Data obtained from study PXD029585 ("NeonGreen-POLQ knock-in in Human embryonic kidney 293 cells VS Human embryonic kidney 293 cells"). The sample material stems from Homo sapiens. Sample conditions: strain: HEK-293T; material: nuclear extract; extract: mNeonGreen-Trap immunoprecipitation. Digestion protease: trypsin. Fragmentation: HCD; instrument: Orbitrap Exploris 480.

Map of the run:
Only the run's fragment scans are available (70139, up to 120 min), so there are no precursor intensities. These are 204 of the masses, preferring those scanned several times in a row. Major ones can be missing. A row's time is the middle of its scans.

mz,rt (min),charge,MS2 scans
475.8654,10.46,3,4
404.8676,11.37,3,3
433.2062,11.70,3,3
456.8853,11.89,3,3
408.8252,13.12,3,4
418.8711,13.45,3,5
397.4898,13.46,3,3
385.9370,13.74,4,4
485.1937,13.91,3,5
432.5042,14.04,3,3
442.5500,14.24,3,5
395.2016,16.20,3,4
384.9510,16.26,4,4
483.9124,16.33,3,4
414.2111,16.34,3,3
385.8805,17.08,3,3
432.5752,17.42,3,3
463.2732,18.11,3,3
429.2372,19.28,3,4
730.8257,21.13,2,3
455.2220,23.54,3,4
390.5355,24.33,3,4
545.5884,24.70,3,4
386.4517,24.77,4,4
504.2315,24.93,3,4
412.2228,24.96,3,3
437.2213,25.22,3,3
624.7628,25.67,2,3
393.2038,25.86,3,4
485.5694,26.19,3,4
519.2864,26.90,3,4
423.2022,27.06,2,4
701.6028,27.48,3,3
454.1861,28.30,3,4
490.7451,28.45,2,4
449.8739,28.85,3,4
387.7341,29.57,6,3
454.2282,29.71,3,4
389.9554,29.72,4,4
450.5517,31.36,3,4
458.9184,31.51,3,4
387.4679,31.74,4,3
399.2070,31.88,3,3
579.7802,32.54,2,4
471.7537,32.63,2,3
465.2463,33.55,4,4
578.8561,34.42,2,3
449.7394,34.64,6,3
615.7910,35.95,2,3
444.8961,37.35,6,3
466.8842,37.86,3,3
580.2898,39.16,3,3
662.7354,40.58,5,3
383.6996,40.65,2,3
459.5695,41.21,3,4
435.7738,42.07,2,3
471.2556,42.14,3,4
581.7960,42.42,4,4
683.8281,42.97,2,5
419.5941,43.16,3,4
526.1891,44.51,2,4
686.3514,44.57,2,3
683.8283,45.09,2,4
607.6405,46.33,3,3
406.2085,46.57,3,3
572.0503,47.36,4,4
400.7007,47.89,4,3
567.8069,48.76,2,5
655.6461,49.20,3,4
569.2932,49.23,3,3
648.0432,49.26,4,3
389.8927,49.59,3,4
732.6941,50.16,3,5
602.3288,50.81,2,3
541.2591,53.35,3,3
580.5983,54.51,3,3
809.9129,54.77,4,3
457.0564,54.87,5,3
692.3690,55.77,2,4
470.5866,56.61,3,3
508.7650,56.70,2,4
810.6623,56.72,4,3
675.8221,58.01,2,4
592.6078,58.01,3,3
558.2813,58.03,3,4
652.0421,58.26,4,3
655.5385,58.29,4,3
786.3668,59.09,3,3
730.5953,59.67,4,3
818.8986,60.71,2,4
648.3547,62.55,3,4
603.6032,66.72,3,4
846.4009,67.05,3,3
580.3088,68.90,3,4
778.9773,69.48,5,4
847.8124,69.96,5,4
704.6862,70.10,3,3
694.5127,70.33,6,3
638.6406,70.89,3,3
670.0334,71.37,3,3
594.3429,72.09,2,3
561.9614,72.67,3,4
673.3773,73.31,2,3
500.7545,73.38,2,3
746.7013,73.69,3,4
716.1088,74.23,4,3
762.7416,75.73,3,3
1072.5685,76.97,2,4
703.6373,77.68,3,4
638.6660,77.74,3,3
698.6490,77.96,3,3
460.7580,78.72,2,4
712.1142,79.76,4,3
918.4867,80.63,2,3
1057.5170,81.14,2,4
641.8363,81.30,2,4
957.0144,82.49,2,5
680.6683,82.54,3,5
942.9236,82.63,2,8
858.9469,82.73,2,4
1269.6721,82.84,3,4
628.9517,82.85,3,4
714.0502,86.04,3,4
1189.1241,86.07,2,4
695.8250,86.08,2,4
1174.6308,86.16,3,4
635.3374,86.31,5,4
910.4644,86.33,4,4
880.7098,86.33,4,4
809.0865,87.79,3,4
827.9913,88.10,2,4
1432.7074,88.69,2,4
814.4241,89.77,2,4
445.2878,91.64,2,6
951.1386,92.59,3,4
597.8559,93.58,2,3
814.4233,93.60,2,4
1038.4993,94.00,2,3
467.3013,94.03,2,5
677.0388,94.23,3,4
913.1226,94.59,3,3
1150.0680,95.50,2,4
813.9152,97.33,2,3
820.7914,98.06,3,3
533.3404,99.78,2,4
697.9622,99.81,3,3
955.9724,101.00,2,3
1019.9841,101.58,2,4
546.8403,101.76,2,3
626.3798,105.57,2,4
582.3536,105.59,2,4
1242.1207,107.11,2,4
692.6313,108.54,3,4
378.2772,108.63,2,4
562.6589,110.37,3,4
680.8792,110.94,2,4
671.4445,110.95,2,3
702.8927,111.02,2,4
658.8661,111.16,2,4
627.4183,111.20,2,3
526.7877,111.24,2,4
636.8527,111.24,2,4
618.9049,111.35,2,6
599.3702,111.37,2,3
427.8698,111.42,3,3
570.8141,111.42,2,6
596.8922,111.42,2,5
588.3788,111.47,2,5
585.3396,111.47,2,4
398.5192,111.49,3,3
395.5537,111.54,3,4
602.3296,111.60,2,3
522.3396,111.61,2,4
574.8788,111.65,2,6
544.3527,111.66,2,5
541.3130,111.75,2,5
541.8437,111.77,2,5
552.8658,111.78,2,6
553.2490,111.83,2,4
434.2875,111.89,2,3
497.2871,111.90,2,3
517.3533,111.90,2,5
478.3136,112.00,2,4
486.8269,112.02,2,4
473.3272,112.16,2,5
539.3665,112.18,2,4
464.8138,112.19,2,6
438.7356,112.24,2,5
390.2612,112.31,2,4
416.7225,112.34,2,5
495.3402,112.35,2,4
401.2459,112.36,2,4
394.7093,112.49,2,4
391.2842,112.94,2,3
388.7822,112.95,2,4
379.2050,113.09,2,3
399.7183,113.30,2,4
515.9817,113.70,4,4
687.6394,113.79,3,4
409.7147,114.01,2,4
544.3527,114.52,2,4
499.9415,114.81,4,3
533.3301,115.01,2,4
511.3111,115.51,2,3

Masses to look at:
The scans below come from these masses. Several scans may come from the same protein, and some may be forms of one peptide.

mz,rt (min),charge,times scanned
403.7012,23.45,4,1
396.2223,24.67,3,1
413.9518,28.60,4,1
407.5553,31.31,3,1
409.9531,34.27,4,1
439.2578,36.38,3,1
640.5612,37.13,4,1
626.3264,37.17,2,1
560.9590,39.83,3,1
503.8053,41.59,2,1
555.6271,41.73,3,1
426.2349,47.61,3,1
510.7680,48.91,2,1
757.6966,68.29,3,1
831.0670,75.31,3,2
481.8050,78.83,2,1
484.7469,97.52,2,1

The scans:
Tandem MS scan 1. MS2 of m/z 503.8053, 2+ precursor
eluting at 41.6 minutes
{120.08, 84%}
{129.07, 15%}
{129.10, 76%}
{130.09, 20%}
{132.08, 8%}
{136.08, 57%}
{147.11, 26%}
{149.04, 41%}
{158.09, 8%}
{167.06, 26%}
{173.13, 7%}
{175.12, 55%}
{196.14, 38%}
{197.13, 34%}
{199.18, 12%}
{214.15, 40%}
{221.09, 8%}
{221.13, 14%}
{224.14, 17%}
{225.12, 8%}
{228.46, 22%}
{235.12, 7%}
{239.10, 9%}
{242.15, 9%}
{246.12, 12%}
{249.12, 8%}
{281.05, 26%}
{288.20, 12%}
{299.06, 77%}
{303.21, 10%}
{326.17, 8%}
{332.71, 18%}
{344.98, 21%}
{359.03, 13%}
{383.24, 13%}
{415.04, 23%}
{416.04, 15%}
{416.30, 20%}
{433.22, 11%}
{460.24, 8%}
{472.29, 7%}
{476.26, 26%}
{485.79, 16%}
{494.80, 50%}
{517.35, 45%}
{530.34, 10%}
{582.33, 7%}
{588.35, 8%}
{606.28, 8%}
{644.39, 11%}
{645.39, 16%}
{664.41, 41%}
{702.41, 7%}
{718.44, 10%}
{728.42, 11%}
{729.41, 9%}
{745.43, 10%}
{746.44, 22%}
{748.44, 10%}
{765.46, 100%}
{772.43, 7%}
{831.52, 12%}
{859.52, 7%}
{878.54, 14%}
Identified fragments:
120.08 → F immonium
158.09 → y1-17
175.12 → y1
214.15 → a2
224.14 → b2-18
225.12 → b2-17
242.15 → b2
303.21 → y2
326.17 → b3-17
332.71 → y5^2+
383.24 → y6^2+
416.30 → y3
494.80 → parent-18^2+
517.35 → y4
664.41 → y5
748.44 → y6-17
765.46 → y6
878.54 → y7
Sequence: QLTFTLKR, 99%
Source protein: Nucleolar protein 10 (NOL10, Q9BSC4)

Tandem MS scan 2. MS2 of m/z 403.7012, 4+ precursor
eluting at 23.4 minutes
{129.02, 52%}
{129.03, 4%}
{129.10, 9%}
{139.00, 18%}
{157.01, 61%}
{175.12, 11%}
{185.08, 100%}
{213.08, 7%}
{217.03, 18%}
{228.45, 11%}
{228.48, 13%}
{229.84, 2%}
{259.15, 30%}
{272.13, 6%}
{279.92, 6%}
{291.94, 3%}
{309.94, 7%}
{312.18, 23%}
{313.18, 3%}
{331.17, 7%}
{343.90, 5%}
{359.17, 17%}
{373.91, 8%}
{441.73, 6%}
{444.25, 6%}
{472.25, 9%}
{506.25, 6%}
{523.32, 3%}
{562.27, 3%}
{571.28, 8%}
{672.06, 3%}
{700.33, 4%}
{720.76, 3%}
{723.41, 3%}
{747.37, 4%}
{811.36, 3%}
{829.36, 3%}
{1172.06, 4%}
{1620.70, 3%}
Identified fragments:
175.12 → y1
272.13 → b2
312.18 → y2
331.17 → a3
359.17 → b3
441.73 → y7^2+
444.25 → a4
472.25 → b4
506.25 → y8^2+
Sequence: RDSLEEGELRDHR, 99%
Source protein: Cyclin-dependent kinase 11B (CDK11B, P21127)

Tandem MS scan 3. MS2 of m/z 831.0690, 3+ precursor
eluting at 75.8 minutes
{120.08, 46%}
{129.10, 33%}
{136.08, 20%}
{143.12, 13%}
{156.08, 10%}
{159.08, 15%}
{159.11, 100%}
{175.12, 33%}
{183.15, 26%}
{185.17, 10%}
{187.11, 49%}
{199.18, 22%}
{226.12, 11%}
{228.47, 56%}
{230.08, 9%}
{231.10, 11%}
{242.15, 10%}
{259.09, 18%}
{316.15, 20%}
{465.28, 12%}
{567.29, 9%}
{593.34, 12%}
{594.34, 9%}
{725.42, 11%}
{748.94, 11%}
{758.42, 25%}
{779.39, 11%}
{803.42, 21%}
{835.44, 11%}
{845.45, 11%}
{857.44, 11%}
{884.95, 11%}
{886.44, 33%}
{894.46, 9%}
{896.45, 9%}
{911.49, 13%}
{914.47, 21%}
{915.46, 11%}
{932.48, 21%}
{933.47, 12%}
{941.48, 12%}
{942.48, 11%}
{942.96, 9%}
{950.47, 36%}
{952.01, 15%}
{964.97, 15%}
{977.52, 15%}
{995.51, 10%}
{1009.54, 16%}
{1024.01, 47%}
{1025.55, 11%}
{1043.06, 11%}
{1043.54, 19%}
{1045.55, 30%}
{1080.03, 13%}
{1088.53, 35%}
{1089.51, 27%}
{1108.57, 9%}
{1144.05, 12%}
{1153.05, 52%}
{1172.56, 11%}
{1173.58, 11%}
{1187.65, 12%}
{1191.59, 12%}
Identified fragments:
120.08 → F immonium
136.08 → Y immonium
159.08 → internal GT
159.11 → a2
175.12 → y1
187.11 → b2
231.10 → internal EE-28
259.09 → internal EE
316.15 → b3
593.34 → y5
886.44 → y15^2+
914.47 → y8
950.47 → y16^2+
1024.01 → y17^2+
1088.53 → y18^2+
1144.05 → y19-18^2+
1153.05 → y19^2+
1172.56 → y10
Sequence: SVEEFQCLNRIEEGTYGVVYR, 99%
Source protein: Cyclin-dependent kinase 11B (CDK11B, P21127) (or a close relative)

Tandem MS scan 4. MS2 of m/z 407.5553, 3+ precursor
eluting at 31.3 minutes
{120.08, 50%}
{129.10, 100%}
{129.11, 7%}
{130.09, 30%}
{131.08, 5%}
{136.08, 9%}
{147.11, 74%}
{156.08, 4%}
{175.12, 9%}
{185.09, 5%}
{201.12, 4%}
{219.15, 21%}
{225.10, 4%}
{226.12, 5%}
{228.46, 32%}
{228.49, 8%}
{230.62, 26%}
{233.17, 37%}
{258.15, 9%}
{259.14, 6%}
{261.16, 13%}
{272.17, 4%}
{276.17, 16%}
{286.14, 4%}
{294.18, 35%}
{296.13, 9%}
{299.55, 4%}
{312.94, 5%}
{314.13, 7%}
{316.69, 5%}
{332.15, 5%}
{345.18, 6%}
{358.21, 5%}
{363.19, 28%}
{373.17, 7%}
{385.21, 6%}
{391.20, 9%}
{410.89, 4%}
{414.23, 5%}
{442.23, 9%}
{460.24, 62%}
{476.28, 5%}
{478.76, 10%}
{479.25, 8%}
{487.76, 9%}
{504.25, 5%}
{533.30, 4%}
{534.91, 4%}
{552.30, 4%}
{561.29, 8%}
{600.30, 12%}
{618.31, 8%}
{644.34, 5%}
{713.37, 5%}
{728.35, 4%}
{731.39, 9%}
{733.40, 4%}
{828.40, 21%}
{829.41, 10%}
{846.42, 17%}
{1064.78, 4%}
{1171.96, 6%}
Identified fragments:
120.08 → F immonium
129.10 → y1-18
130.09 → y1-17
147.11 → y1
185.09 → internal PS
219.15 → a2
230.62 → y4^2+
258.15 → y2-18
296.13 → internal PSE-18
314.13 → internal PSE
345.18 → y3-18
358.21 → b3-17
363.19 → y3
391.20 → internal FKD
414.23 → internal KDLG
442.23 → y4-18
460.24 → y4
478.76 → y9-18^2+
479.25 → y9-17^2+
487.76 → y9^2+
552.30 → y10-18^2+
561.29 → y5
600.30 → y6-18
618.31 → y6
713.37 → y7-18
731.39 → y7
846.42 → y8
Sequence: VFKDLGTPSEK, 99%
Source protein: Cyclin-dependent kinase 11B (CDK11B, P21127)

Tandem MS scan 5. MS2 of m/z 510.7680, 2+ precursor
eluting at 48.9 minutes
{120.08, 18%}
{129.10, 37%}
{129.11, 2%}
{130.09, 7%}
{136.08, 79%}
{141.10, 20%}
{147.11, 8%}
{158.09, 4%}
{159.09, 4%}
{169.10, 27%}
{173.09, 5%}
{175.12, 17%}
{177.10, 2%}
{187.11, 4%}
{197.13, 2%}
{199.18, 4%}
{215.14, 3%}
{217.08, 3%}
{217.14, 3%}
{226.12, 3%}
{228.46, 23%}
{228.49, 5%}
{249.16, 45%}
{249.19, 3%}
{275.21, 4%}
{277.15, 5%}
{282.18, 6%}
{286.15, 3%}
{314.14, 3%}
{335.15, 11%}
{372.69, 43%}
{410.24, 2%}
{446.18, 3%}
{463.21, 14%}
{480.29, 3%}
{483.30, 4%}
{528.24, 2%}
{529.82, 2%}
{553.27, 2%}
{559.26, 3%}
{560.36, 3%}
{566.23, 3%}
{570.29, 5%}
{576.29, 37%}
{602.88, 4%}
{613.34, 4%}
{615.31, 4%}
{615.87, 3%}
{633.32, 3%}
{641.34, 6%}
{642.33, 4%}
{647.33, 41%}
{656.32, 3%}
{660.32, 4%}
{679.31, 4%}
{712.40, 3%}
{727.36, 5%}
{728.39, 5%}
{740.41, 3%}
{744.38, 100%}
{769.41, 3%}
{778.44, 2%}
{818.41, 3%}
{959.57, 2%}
Identified fragments:
129.11 → R immonium
136.08 → Y immonium
141.10 → internal PA-28
158.09 → y1-17
169.10 → internal PA
175.12 → y1
249.16 → a2
277.15 → b2
282.18 → internal LPA
335.15 → y3
372.69 → y7^2+
410.24 → internal PALQ
446.18 → y4-17
463.21 → y4
559.26 → y5-17
576.29 → y5
647.33 → y6
727.36 → y7-17
744.38 → y7
Sequence: YLPALQGCR, 99%
Source protein: Cyclin-dependent kinase 11B (CDK11B, P21127) (or a close relative)

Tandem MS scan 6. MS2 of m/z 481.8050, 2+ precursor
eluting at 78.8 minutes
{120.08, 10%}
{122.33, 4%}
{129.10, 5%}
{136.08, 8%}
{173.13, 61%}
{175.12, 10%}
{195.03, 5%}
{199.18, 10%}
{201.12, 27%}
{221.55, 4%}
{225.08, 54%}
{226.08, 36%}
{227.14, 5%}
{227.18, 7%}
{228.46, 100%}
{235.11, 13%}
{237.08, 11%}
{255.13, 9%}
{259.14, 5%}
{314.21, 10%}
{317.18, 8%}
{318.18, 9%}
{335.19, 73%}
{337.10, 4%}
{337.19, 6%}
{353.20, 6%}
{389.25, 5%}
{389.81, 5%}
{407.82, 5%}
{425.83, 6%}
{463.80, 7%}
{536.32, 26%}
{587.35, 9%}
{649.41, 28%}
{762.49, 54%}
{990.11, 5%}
Identified fragments:
120.08 → F immonium
173.13 → a2
175.12 → y1
201.12 → b2
259.14 → y2-17
314.21 → b3
389.25 → y3
536.32 → y4
649.41 → y5
762.49 → y6
Sequence: SILLFLTR, 98%
Source protein: Transmembrane protein 39B (TMEM39B, Q9GZU3)

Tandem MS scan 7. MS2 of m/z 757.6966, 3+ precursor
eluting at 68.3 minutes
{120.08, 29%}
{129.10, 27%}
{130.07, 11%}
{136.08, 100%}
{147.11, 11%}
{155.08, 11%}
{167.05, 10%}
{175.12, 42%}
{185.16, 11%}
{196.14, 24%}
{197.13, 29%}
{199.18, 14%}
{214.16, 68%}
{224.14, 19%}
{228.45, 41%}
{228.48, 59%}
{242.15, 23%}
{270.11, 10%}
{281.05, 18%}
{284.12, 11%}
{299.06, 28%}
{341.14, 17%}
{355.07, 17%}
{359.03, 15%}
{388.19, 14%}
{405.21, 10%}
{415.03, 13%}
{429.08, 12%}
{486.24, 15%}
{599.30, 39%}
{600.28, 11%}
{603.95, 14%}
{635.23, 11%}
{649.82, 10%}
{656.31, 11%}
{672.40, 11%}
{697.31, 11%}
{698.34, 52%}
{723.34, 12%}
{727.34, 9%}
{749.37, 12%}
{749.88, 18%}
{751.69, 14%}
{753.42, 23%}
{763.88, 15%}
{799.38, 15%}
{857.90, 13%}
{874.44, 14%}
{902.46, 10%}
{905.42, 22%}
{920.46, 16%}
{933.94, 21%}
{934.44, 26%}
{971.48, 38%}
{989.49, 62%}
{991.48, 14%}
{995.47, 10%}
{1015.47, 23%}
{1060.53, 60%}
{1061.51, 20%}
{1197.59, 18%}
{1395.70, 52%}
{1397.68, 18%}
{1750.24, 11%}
Identified fragments:
136.08 → Y immonium
175.12 → y1
214.16 → a2
224.14 → b2-18
242.15 → b2
270.11 → internal GPD
284.12 → internal PDA
341.14 → internal GPDA
388.19 → b3-17
405.21 → b3
656.31 → b6-18
672.40 → y6
727.34 → b7-18
751.69 → parent-18^3+
763.88 → y14^2+
799.38 → y15^2+
905.42 → y17^2+
933.94 → y18^2+
934.44 → y18^2+ isotope
1015.47 → y19^2+
Sequence: QLYGPDAM(+15.99)PT(-18.01)HACCLSPSLIR, 30%
Source protein: Transmembrane protein 39B (TMEM39B, Q9GZU3), if the peptide is right

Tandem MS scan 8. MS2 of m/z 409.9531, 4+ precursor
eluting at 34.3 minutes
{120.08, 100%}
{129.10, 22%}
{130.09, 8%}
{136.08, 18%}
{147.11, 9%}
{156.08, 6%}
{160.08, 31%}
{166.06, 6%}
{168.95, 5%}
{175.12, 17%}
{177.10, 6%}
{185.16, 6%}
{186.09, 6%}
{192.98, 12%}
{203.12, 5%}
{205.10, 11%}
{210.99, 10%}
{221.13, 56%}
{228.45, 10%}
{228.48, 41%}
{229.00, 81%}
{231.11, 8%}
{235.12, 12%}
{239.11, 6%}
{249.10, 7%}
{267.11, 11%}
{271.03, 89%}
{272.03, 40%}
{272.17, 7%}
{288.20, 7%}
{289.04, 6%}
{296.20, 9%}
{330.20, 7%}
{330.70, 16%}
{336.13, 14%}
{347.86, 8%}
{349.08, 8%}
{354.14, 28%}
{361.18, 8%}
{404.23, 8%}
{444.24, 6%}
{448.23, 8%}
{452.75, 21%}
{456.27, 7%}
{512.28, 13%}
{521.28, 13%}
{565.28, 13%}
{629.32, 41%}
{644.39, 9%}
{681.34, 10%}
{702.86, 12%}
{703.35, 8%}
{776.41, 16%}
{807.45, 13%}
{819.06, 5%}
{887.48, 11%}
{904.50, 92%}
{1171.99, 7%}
Identified fragments:
120.08 → F immonium
129.10 → y1-18
130.09 → y1-17
136.08 → Y immonium
147.11 → y1
205.10 → a2
336.13 → internal SEH-18
347.86 → y8^3+
354.14 → internal SEH
404.23 → y6^2+
444.24 → y7-17^2+
452.75 → y7^2+
521.28 → y8^2+
629.32 → y10^2+
644.39 → y5
702.86 → y11^2+
807.45 → y6
887.48 → y7-17
904.50 → y7
Sequence: MTFSEHPYNNLRK, 99%
Source protein: Cyclin-dependent kinase 11B (CDK11B, P21127) (or a close relative)

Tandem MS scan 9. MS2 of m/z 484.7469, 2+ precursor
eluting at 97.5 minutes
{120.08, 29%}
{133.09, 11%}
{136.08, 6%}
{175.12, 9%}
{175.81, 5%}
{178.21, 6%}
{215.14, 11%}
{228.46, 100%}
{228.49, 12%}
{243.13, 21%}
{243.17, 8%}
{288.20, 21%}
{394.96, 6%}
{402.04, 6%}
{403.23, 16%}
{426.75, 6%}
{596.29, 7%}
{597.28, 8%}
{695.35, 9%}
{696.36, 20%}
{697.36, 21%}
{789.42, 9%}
Identified fragments: nothing assigned
Sequence: no peptide assigned

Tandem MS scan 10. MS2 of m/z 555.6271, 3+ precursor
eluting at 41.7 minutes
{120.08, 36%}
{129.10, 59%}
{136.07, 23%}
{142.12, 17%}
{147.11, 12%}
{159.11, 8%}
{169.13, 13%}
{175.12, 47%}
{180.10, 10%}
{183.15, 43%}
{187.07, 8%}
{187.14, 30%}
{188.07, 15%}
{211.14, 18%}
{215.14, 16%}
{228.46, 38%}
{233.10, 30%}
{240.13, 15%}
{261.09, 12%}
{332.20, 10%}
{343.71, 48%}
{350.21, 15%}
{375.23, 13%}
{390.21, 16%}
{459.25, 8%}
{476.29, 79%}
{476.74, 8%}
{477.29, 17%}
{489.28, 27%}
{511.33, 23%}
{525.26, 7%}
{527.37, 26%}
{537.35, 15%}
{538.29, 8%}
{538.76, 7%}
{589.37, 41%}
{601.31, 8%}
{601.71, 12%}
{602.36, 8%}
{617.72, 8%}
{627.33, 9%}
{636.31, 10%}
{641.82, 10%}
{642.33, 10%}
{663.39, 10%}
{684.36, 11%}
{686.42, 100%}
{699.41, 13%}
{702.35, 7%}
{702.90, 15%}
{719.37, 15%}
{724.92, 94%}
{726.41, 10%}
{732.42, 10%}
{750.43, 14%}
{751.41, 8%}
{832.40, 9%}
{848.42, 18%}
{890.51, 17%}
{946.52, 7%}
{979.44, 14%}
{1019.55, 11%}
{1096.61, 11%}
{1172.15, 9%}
Identified fragments:
120.08 → F immonium
175.12 → y1
233.10 → a2
261.09 → b2
343.71 → y6^2+
375.23 → y3
476.29 → y4
538.76 → b9^2+
589.37 → y5
686.42 → y6
702.90 → y12^2+
890.51 → y8
979.44 → b8
1019.55 → y9
Sequence: MEKEKEGFPITSLR, 99%
Source protein: Cyclin-dependent kinase 11B (CDK11B, P21127) (or a close relative)
Likely also present: LTPVRPAAASPIVSGAR, 3+, precursor 554.99. Ions: b2 215.14, y4 390.21, y5 489.28, y6 602.36, y7 699.41, y12 1096.61

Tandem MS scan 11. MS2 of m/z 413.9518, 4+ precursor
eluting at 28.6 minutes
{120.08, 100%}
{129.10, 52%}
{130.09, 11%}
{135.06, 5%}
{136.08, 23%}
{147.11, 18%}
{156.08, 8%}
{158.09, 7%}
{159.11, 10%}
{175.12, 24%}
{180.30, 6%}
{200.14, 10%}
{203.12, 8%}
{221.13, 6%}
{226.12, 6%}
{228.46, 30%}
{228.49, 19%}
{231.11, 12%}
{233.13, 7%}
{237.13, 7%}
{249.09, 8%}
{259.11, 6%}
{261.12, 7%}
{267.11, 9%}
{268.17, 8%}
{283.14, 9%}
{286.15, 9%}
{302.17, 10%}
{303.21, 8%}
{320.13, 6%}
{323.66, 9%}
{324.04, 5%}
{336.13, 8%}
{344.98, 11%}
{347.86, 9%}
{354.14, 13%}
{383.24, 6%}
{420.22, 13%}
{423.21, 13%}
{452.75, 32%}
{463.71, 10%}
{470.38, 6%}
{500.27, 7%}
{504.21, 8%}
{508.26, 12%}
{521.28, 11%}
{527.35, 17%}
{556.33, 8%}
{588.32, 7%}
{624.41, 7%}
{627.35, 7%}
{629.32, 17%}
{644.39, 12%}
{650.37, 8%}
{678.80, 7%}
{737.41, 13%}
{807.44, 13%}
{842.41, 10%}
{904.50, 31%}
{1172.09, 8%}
Relative to scan 8, this peptide measures about 15.99 Da heavier. The peaks in common include scan 8's y1, y5, y6, y7, y7^2+, y8^2+, y8^3+ and y10^2+.
Identified fragments:
120.08 → F immonium
129.10 → y1-18
130.09 → y1-17
136.08 → Y immonium
147.11 → y1
200.14 → y3-17^2+
233.13 → internal PY-28
249.09 → b2
261.12 → internal PY
267.11 → internal EH
302.17 → y7^3+
303.21 → y2
336.13 → internal SEH-18
347.86 → y8^3+
354.14 → internal SEH
452.75 → y7^2+
521.28 → y8^2+
627.35 → y5-17
629.32 → y10^2+
644.39 → y5
807.44 → y6
904.50 → y7
Sequence: M(+15.99)TFSEHPYNNLRK, 99%
Source protein: Cyclin-dependent kinase 11B (CDK11B, P21127) (or a close relative)

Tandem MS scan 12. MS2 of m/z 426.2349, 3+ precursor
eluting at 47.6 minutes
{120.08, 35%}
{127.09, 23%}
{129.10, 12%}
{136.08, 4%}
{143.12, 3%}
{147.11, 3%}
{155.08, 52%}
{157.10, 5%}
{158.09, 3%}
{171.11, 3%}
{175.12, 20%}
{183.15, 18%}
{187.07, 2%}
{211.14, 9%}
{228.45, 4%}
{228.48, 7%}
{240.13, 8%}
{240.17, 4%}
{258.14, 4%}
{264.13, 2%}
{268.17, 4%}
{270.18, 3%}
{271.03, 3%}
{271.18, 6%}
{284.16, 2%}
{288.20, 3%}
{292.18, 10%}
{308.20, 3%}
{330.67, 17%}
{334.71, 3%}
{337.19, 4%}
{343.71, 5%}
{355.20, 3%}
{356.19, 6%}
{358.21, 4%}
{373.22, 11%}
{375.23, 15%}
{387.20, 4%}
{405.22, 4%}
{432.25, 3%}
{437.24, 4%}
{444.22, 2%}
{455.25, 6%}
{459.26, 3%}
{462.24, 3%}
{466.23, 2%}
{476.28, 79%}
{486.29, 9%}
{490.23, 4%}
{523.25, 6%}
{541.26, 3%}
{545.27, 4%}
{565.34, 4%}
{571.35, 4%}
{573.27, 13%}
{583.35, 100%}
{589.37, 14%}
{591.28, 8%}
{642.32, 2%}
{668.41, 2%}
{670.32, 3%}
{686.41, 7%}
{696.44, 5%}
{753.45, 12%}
Compared with scan 10, the neutral mass is about 388.18 Da lighter. Shared peaks include scan 10's y1, y3, y4, y5, y6 and y6^2+. Moved by the same mass: that scan's b8 to 591.28 (b5 here).
Identified fragments:
120.08 → F immonium
158.09 → y1-17
175.12 → y1
240.13 → b2-18
258.14 → b2
271.18 → y2-17
288.20 → y2
334.71 → y6-18^2+
343.71 → y6^2+
358.21 → y3-17
375.23 → y3
437.24 → y8-17^2+
459.26 → y4-17
462.24 → internal KEGF
476.28 → y4
571.35 → y5-18
573.27 → b5-18
589.37 → y5
591.28 → b5
668.41 → y6-18
670.32 → b6-18
686.41 → y6
Sequence: EKEGFPITSLR, 99%
Source protein: Cyclin-dependent kinase 11B (CDK11B, P21127) (or a close relative)

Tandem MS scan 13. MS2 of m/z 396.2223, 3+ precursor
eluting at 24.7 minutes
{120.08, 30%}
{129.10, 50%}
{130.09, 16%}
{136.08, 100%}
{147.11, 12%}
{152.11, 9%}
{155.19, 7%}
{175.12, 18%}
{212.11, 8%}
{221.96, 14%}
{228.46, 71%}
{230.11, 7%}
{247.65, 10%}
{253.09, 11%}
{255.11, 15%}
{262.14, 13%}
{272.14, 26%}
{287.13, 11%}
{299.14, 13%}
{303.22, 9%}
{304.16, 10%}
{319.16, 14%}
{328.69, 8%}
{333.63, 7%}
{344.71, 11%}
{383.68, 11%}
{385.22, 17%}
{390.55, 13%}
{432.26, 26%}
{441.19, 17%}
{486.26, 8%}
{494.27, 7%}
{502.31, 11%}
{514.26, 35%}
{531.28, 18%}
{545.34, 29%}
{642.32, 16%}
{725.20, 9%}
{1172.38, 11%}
Identified fragments:
129.10 → y1-18
130.09 → y1-17
147.11 → y1
152.11 → y2^2+
255.11 → b2-17
272.14 → b2
303.22 → y2
328.69 → y5-17^2+
385.22 → b3
390.55 → parent-17^3+
432.26 → y3
486.26 → a4
514.26 → b4
545.34 → y4
642.32 → b5
Sequence: DRLEQLERK, 99%
Source protein: Cyclin-dependent kinase 11B (CDK11B, P21127) (or a close relative)

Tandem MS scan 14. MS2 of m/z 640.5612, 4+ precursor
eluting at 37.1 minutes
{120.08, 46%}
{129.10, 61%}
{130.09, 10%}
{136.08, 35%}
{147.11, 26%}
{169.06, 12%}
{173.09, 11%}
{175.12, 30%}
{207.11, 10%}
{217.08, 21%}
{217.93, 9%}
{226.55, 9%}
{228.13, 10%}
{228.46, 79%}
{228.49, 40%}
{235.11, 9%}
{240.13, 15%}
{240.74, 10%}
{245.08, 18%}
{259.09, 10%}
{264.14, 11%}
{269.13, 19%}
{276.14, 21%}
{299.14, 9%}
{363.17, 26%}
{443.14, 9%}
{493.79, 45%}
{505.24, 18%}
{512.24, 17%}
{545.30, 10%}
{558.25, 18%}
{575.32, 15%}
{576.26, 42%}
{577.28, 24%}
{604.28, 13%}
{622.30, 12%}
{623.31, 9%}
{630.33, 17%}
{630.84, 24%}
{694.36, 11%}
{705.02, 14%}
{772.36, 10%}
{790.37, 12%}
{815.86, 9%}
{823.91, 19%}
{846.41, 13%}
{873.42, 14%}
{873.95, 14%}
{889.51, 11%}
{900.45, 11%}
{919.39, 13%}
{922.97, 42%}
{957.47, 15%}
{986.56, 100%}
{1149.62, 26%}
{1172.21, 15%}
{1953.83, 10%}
Identified fragments:
120.08 → F immonium
129.10 → y1-18
130.09 → y1-17
136.08 → Y immonium
147.11 → y1
240.13 → b2-18
363.17 → internal SFQ
493.79 → y9^2+
512.24 → internal PSQQA
558.25 → b6-18
575.32 → y10^2+
576.26 → b6
630.33 → y11-18^2+
630.84 → y11-17^2+
790.37 → b8
889.51 → y8
919.39 → b9
986.56 → y9
1149.62 → y10
Sequence: EKGSSSVDEESFQYPSQQATVKK, 90%
Source protein: HMG domain-containing protein 4 (HMGXB4, Q9UGU5)

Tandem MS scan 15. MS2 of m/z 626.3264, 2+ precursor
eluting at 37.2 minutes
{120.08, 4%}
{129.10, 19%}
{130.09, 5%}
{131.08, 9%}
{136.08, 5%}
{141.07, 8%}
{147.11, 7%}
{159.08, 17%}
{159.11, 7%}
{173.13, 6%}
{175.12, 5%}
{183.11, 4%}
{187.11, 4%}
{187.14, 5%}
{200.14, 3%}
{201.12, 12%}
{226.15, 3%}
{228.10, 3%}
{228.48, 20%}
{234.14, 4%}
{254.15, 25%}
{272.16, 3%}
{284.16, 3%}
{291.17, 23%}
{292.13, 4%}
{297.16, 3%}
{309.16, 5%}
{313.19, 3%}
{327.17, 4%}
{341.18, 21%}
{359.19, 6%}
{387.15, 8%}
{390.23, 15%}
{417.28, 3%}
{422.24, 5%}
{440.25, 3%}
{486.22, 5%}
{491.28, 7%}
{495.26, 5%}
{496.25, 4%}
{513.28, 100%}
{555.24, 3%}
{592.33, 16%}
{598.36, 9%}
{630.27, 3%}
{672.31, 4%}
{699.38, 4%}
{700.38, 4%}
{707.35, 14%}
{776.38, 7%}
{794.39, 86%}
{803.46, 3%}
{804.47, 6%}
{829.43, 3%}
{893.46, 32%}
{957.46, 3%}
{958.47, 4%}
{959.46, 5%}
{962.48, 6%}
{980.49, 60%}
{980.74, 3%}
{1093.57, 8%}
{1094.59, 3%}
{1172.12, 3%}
Identified fragments:
129.10 → y1-18
130.09 → y1-17
131.08 → a2
141.07 → b2-18
147.11 → y1
159.08 → b2
159.11 → internal SV-28
173.13 → internal LS-28
183.11 → internal LS-18
187.11 → internal SV
201.12 → internal LS
234.14 → y2
254.15 → b3-18
272.16 → b3
291.17 → y3
341.18 → b4-18
359.19 → b4
390.23 → y4
440.25 → b5-18
491.28 → y5
592.33 → y6
707.35 → y7
776.38 → y8-18
794.39 → y8
893.46 → y9
962.48 → y10-18
980.49 → y10
1093.57 → y11
Sequence: GTLSVSDTTVGSK, 99%
Source protein: Nucleolar protein 10 (NOL10, Q9BSC4)

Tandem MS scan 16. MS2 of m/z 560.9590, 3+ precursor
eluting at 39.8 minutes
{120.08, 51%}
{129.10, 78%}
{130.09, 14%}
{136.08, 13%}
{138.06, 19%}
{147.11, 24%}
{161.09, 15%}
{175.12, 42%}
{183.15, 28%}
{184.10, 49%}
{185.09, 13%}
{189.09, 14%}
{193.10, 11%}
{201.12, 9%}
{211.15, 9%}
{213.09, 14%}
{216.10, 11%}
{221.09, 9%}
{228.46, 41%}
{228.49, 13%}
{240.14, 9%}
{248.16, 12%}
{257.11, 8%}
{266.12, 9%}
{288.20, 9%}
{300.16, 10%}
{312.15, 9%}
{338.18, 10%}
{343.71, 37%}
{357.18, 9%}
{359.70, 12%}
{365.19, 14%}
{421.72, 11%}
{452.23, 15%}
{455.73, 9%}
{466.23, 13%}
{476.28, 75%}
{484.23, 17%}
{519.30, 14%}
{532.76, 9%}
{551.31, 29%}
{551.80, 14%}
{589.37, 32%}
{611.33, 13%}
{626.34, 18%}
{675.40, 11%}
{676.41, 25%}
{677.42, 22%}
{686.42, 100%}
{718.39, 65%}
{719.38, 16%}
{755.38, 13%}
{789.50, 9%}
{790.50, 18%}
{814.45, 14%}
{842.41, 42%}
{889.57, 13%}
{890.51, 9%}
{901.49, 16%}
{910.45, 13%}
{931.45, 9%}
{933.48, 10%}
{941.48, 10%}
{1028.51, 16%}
Against scan 10, the neutral mass is about 16.00 Da heavier. Recurring here: scan 10's y1, y4, y5, y6, y6^2+ and y8.
Identified fragments:
120.08 → F immonium
175.12 → y1
213.09 → b2-64
288.20 → y2
343.71 → y6^2+
476.28 → y4
589.37 → y5
686.42 → y6
890.51 → y8
931.45 → b8-64
Sequence: M(+15.99)EKEKEGFPITSLR, 90%
Source protein: Cyclin-dependent kinase 11B (CDK11B, P21127) (or a close relative)

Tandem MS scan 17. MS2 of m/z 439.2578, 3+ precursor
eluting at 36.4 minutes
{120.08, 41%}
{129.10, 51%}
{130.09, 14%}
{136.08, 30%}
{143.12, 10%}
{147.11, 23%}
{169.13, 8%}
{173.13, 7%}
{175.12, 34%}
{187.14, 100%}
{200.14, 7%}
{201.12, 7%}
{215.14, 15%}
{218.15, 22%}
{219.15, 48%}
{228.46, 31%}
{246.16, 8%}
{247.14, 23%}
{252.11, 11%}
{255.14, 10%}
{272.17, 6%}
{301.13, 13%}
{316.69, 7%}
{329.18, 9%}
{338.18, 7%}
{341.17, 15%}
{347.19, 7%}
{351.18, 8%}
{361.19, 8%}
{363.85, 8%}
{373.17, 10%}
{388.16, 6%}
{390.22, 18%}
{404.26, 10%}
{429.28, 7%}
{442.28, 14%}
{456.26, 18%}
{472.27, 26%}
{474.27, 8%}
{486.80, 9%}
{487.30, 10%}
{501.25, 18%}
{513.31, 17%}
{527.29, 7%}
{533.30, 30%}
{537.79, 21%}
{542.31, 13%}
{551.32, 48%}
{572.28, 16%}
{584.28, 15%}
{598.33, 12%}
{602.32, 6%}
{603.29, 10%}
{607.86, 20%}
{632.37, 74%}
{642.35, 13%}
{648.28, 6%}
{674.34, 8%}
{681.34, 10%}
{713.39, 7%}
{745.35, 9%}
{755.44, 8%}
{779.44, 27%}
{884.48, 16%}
Identified fragments:
129.10 → y1-18
130.09 → y1-17
147.11 → y1
187.14 → a2
200.14 → y2-18
201.12 → y2-17
215.14 → b2
218.15 → y2
329.18 → y3-18
347.19 → y3
429.28 → y7^2+
486.80 → y8^2+
487.30 → y8^2+ isotope
513.31 → internal DRLK
542.31 → y9-18^2+
551.32 → y9^2+
607.86 → y10^2+
Sequence: TLEDRLKIEAK, 99%
Source protein: Nucleolar protein 10 (NOL10, Q9BSC4)

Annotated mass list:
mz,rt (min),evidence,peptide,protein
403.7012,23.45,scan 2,RDSLEEGELRDHR,CDK11B
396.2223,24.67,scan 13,DRLEQLERK,CDK11B (or a close relative)
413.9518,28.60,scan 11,M(+15.99)TFSEHPYNNLRK,CDK11B (or a close relative)
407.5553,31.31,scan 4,VFKDLGTPSEK,CDK11B
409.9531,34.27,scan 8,MTFSEHPYNNLRK,CDK11B (or a close relative)
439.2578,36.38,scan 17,TLEDRLKIEAK,NOL10
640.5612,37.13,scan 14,EKGSSSVDEESFQYPSQQATVKK,HMGXB4
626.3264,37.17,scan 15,GTLSVSDTTVGSK,NOL10
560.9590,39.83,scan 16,M(+15.99)EKEKEGFPITSLR,CDK11B (or a close relative)
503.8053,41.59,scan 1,QLTFTLKR,NOL10
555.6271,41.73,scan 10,MEKEKEGFPITSLR,CDK11B (or a close relative)
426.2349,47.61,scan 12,EKEGFPITSLR,CDK11B (or a close relative)
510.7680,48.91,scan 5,YLPALQGCR,CDK11B (or a close relative)
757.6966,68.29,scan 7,QLYGPDAM(+15.99)PT(-18.01)HACCLSPSLIR (only a guess),"TMEM39B, if the peptide is right"
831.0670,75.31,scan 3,SVEEFQCLNRIEEGTYGVVYR,CDK11B (or a close relative)
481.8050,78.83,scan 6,SILLFLTR,TMEM39B
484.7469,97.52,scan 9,unlabelled,-

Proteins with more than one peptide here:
- Scans 1, 15 and 17: 3 peptides of Nucleolar protein 10 (NOL10, Q9BSC4). These scans cover residues 617-627 and 629-649 of its 688 residues.
- Scans 2, 3, 4, 5, 8, 10, 11, 12, 13 and 16: 8 peptides of Cyclin-dependent kinase 11B (CDK11B, P21127). These scans cover residues 45-57, 166-174, 425-454, 471-484, 650-660 and 674-686 of its 795 residues. 6 of the peptides could also come from a close relative.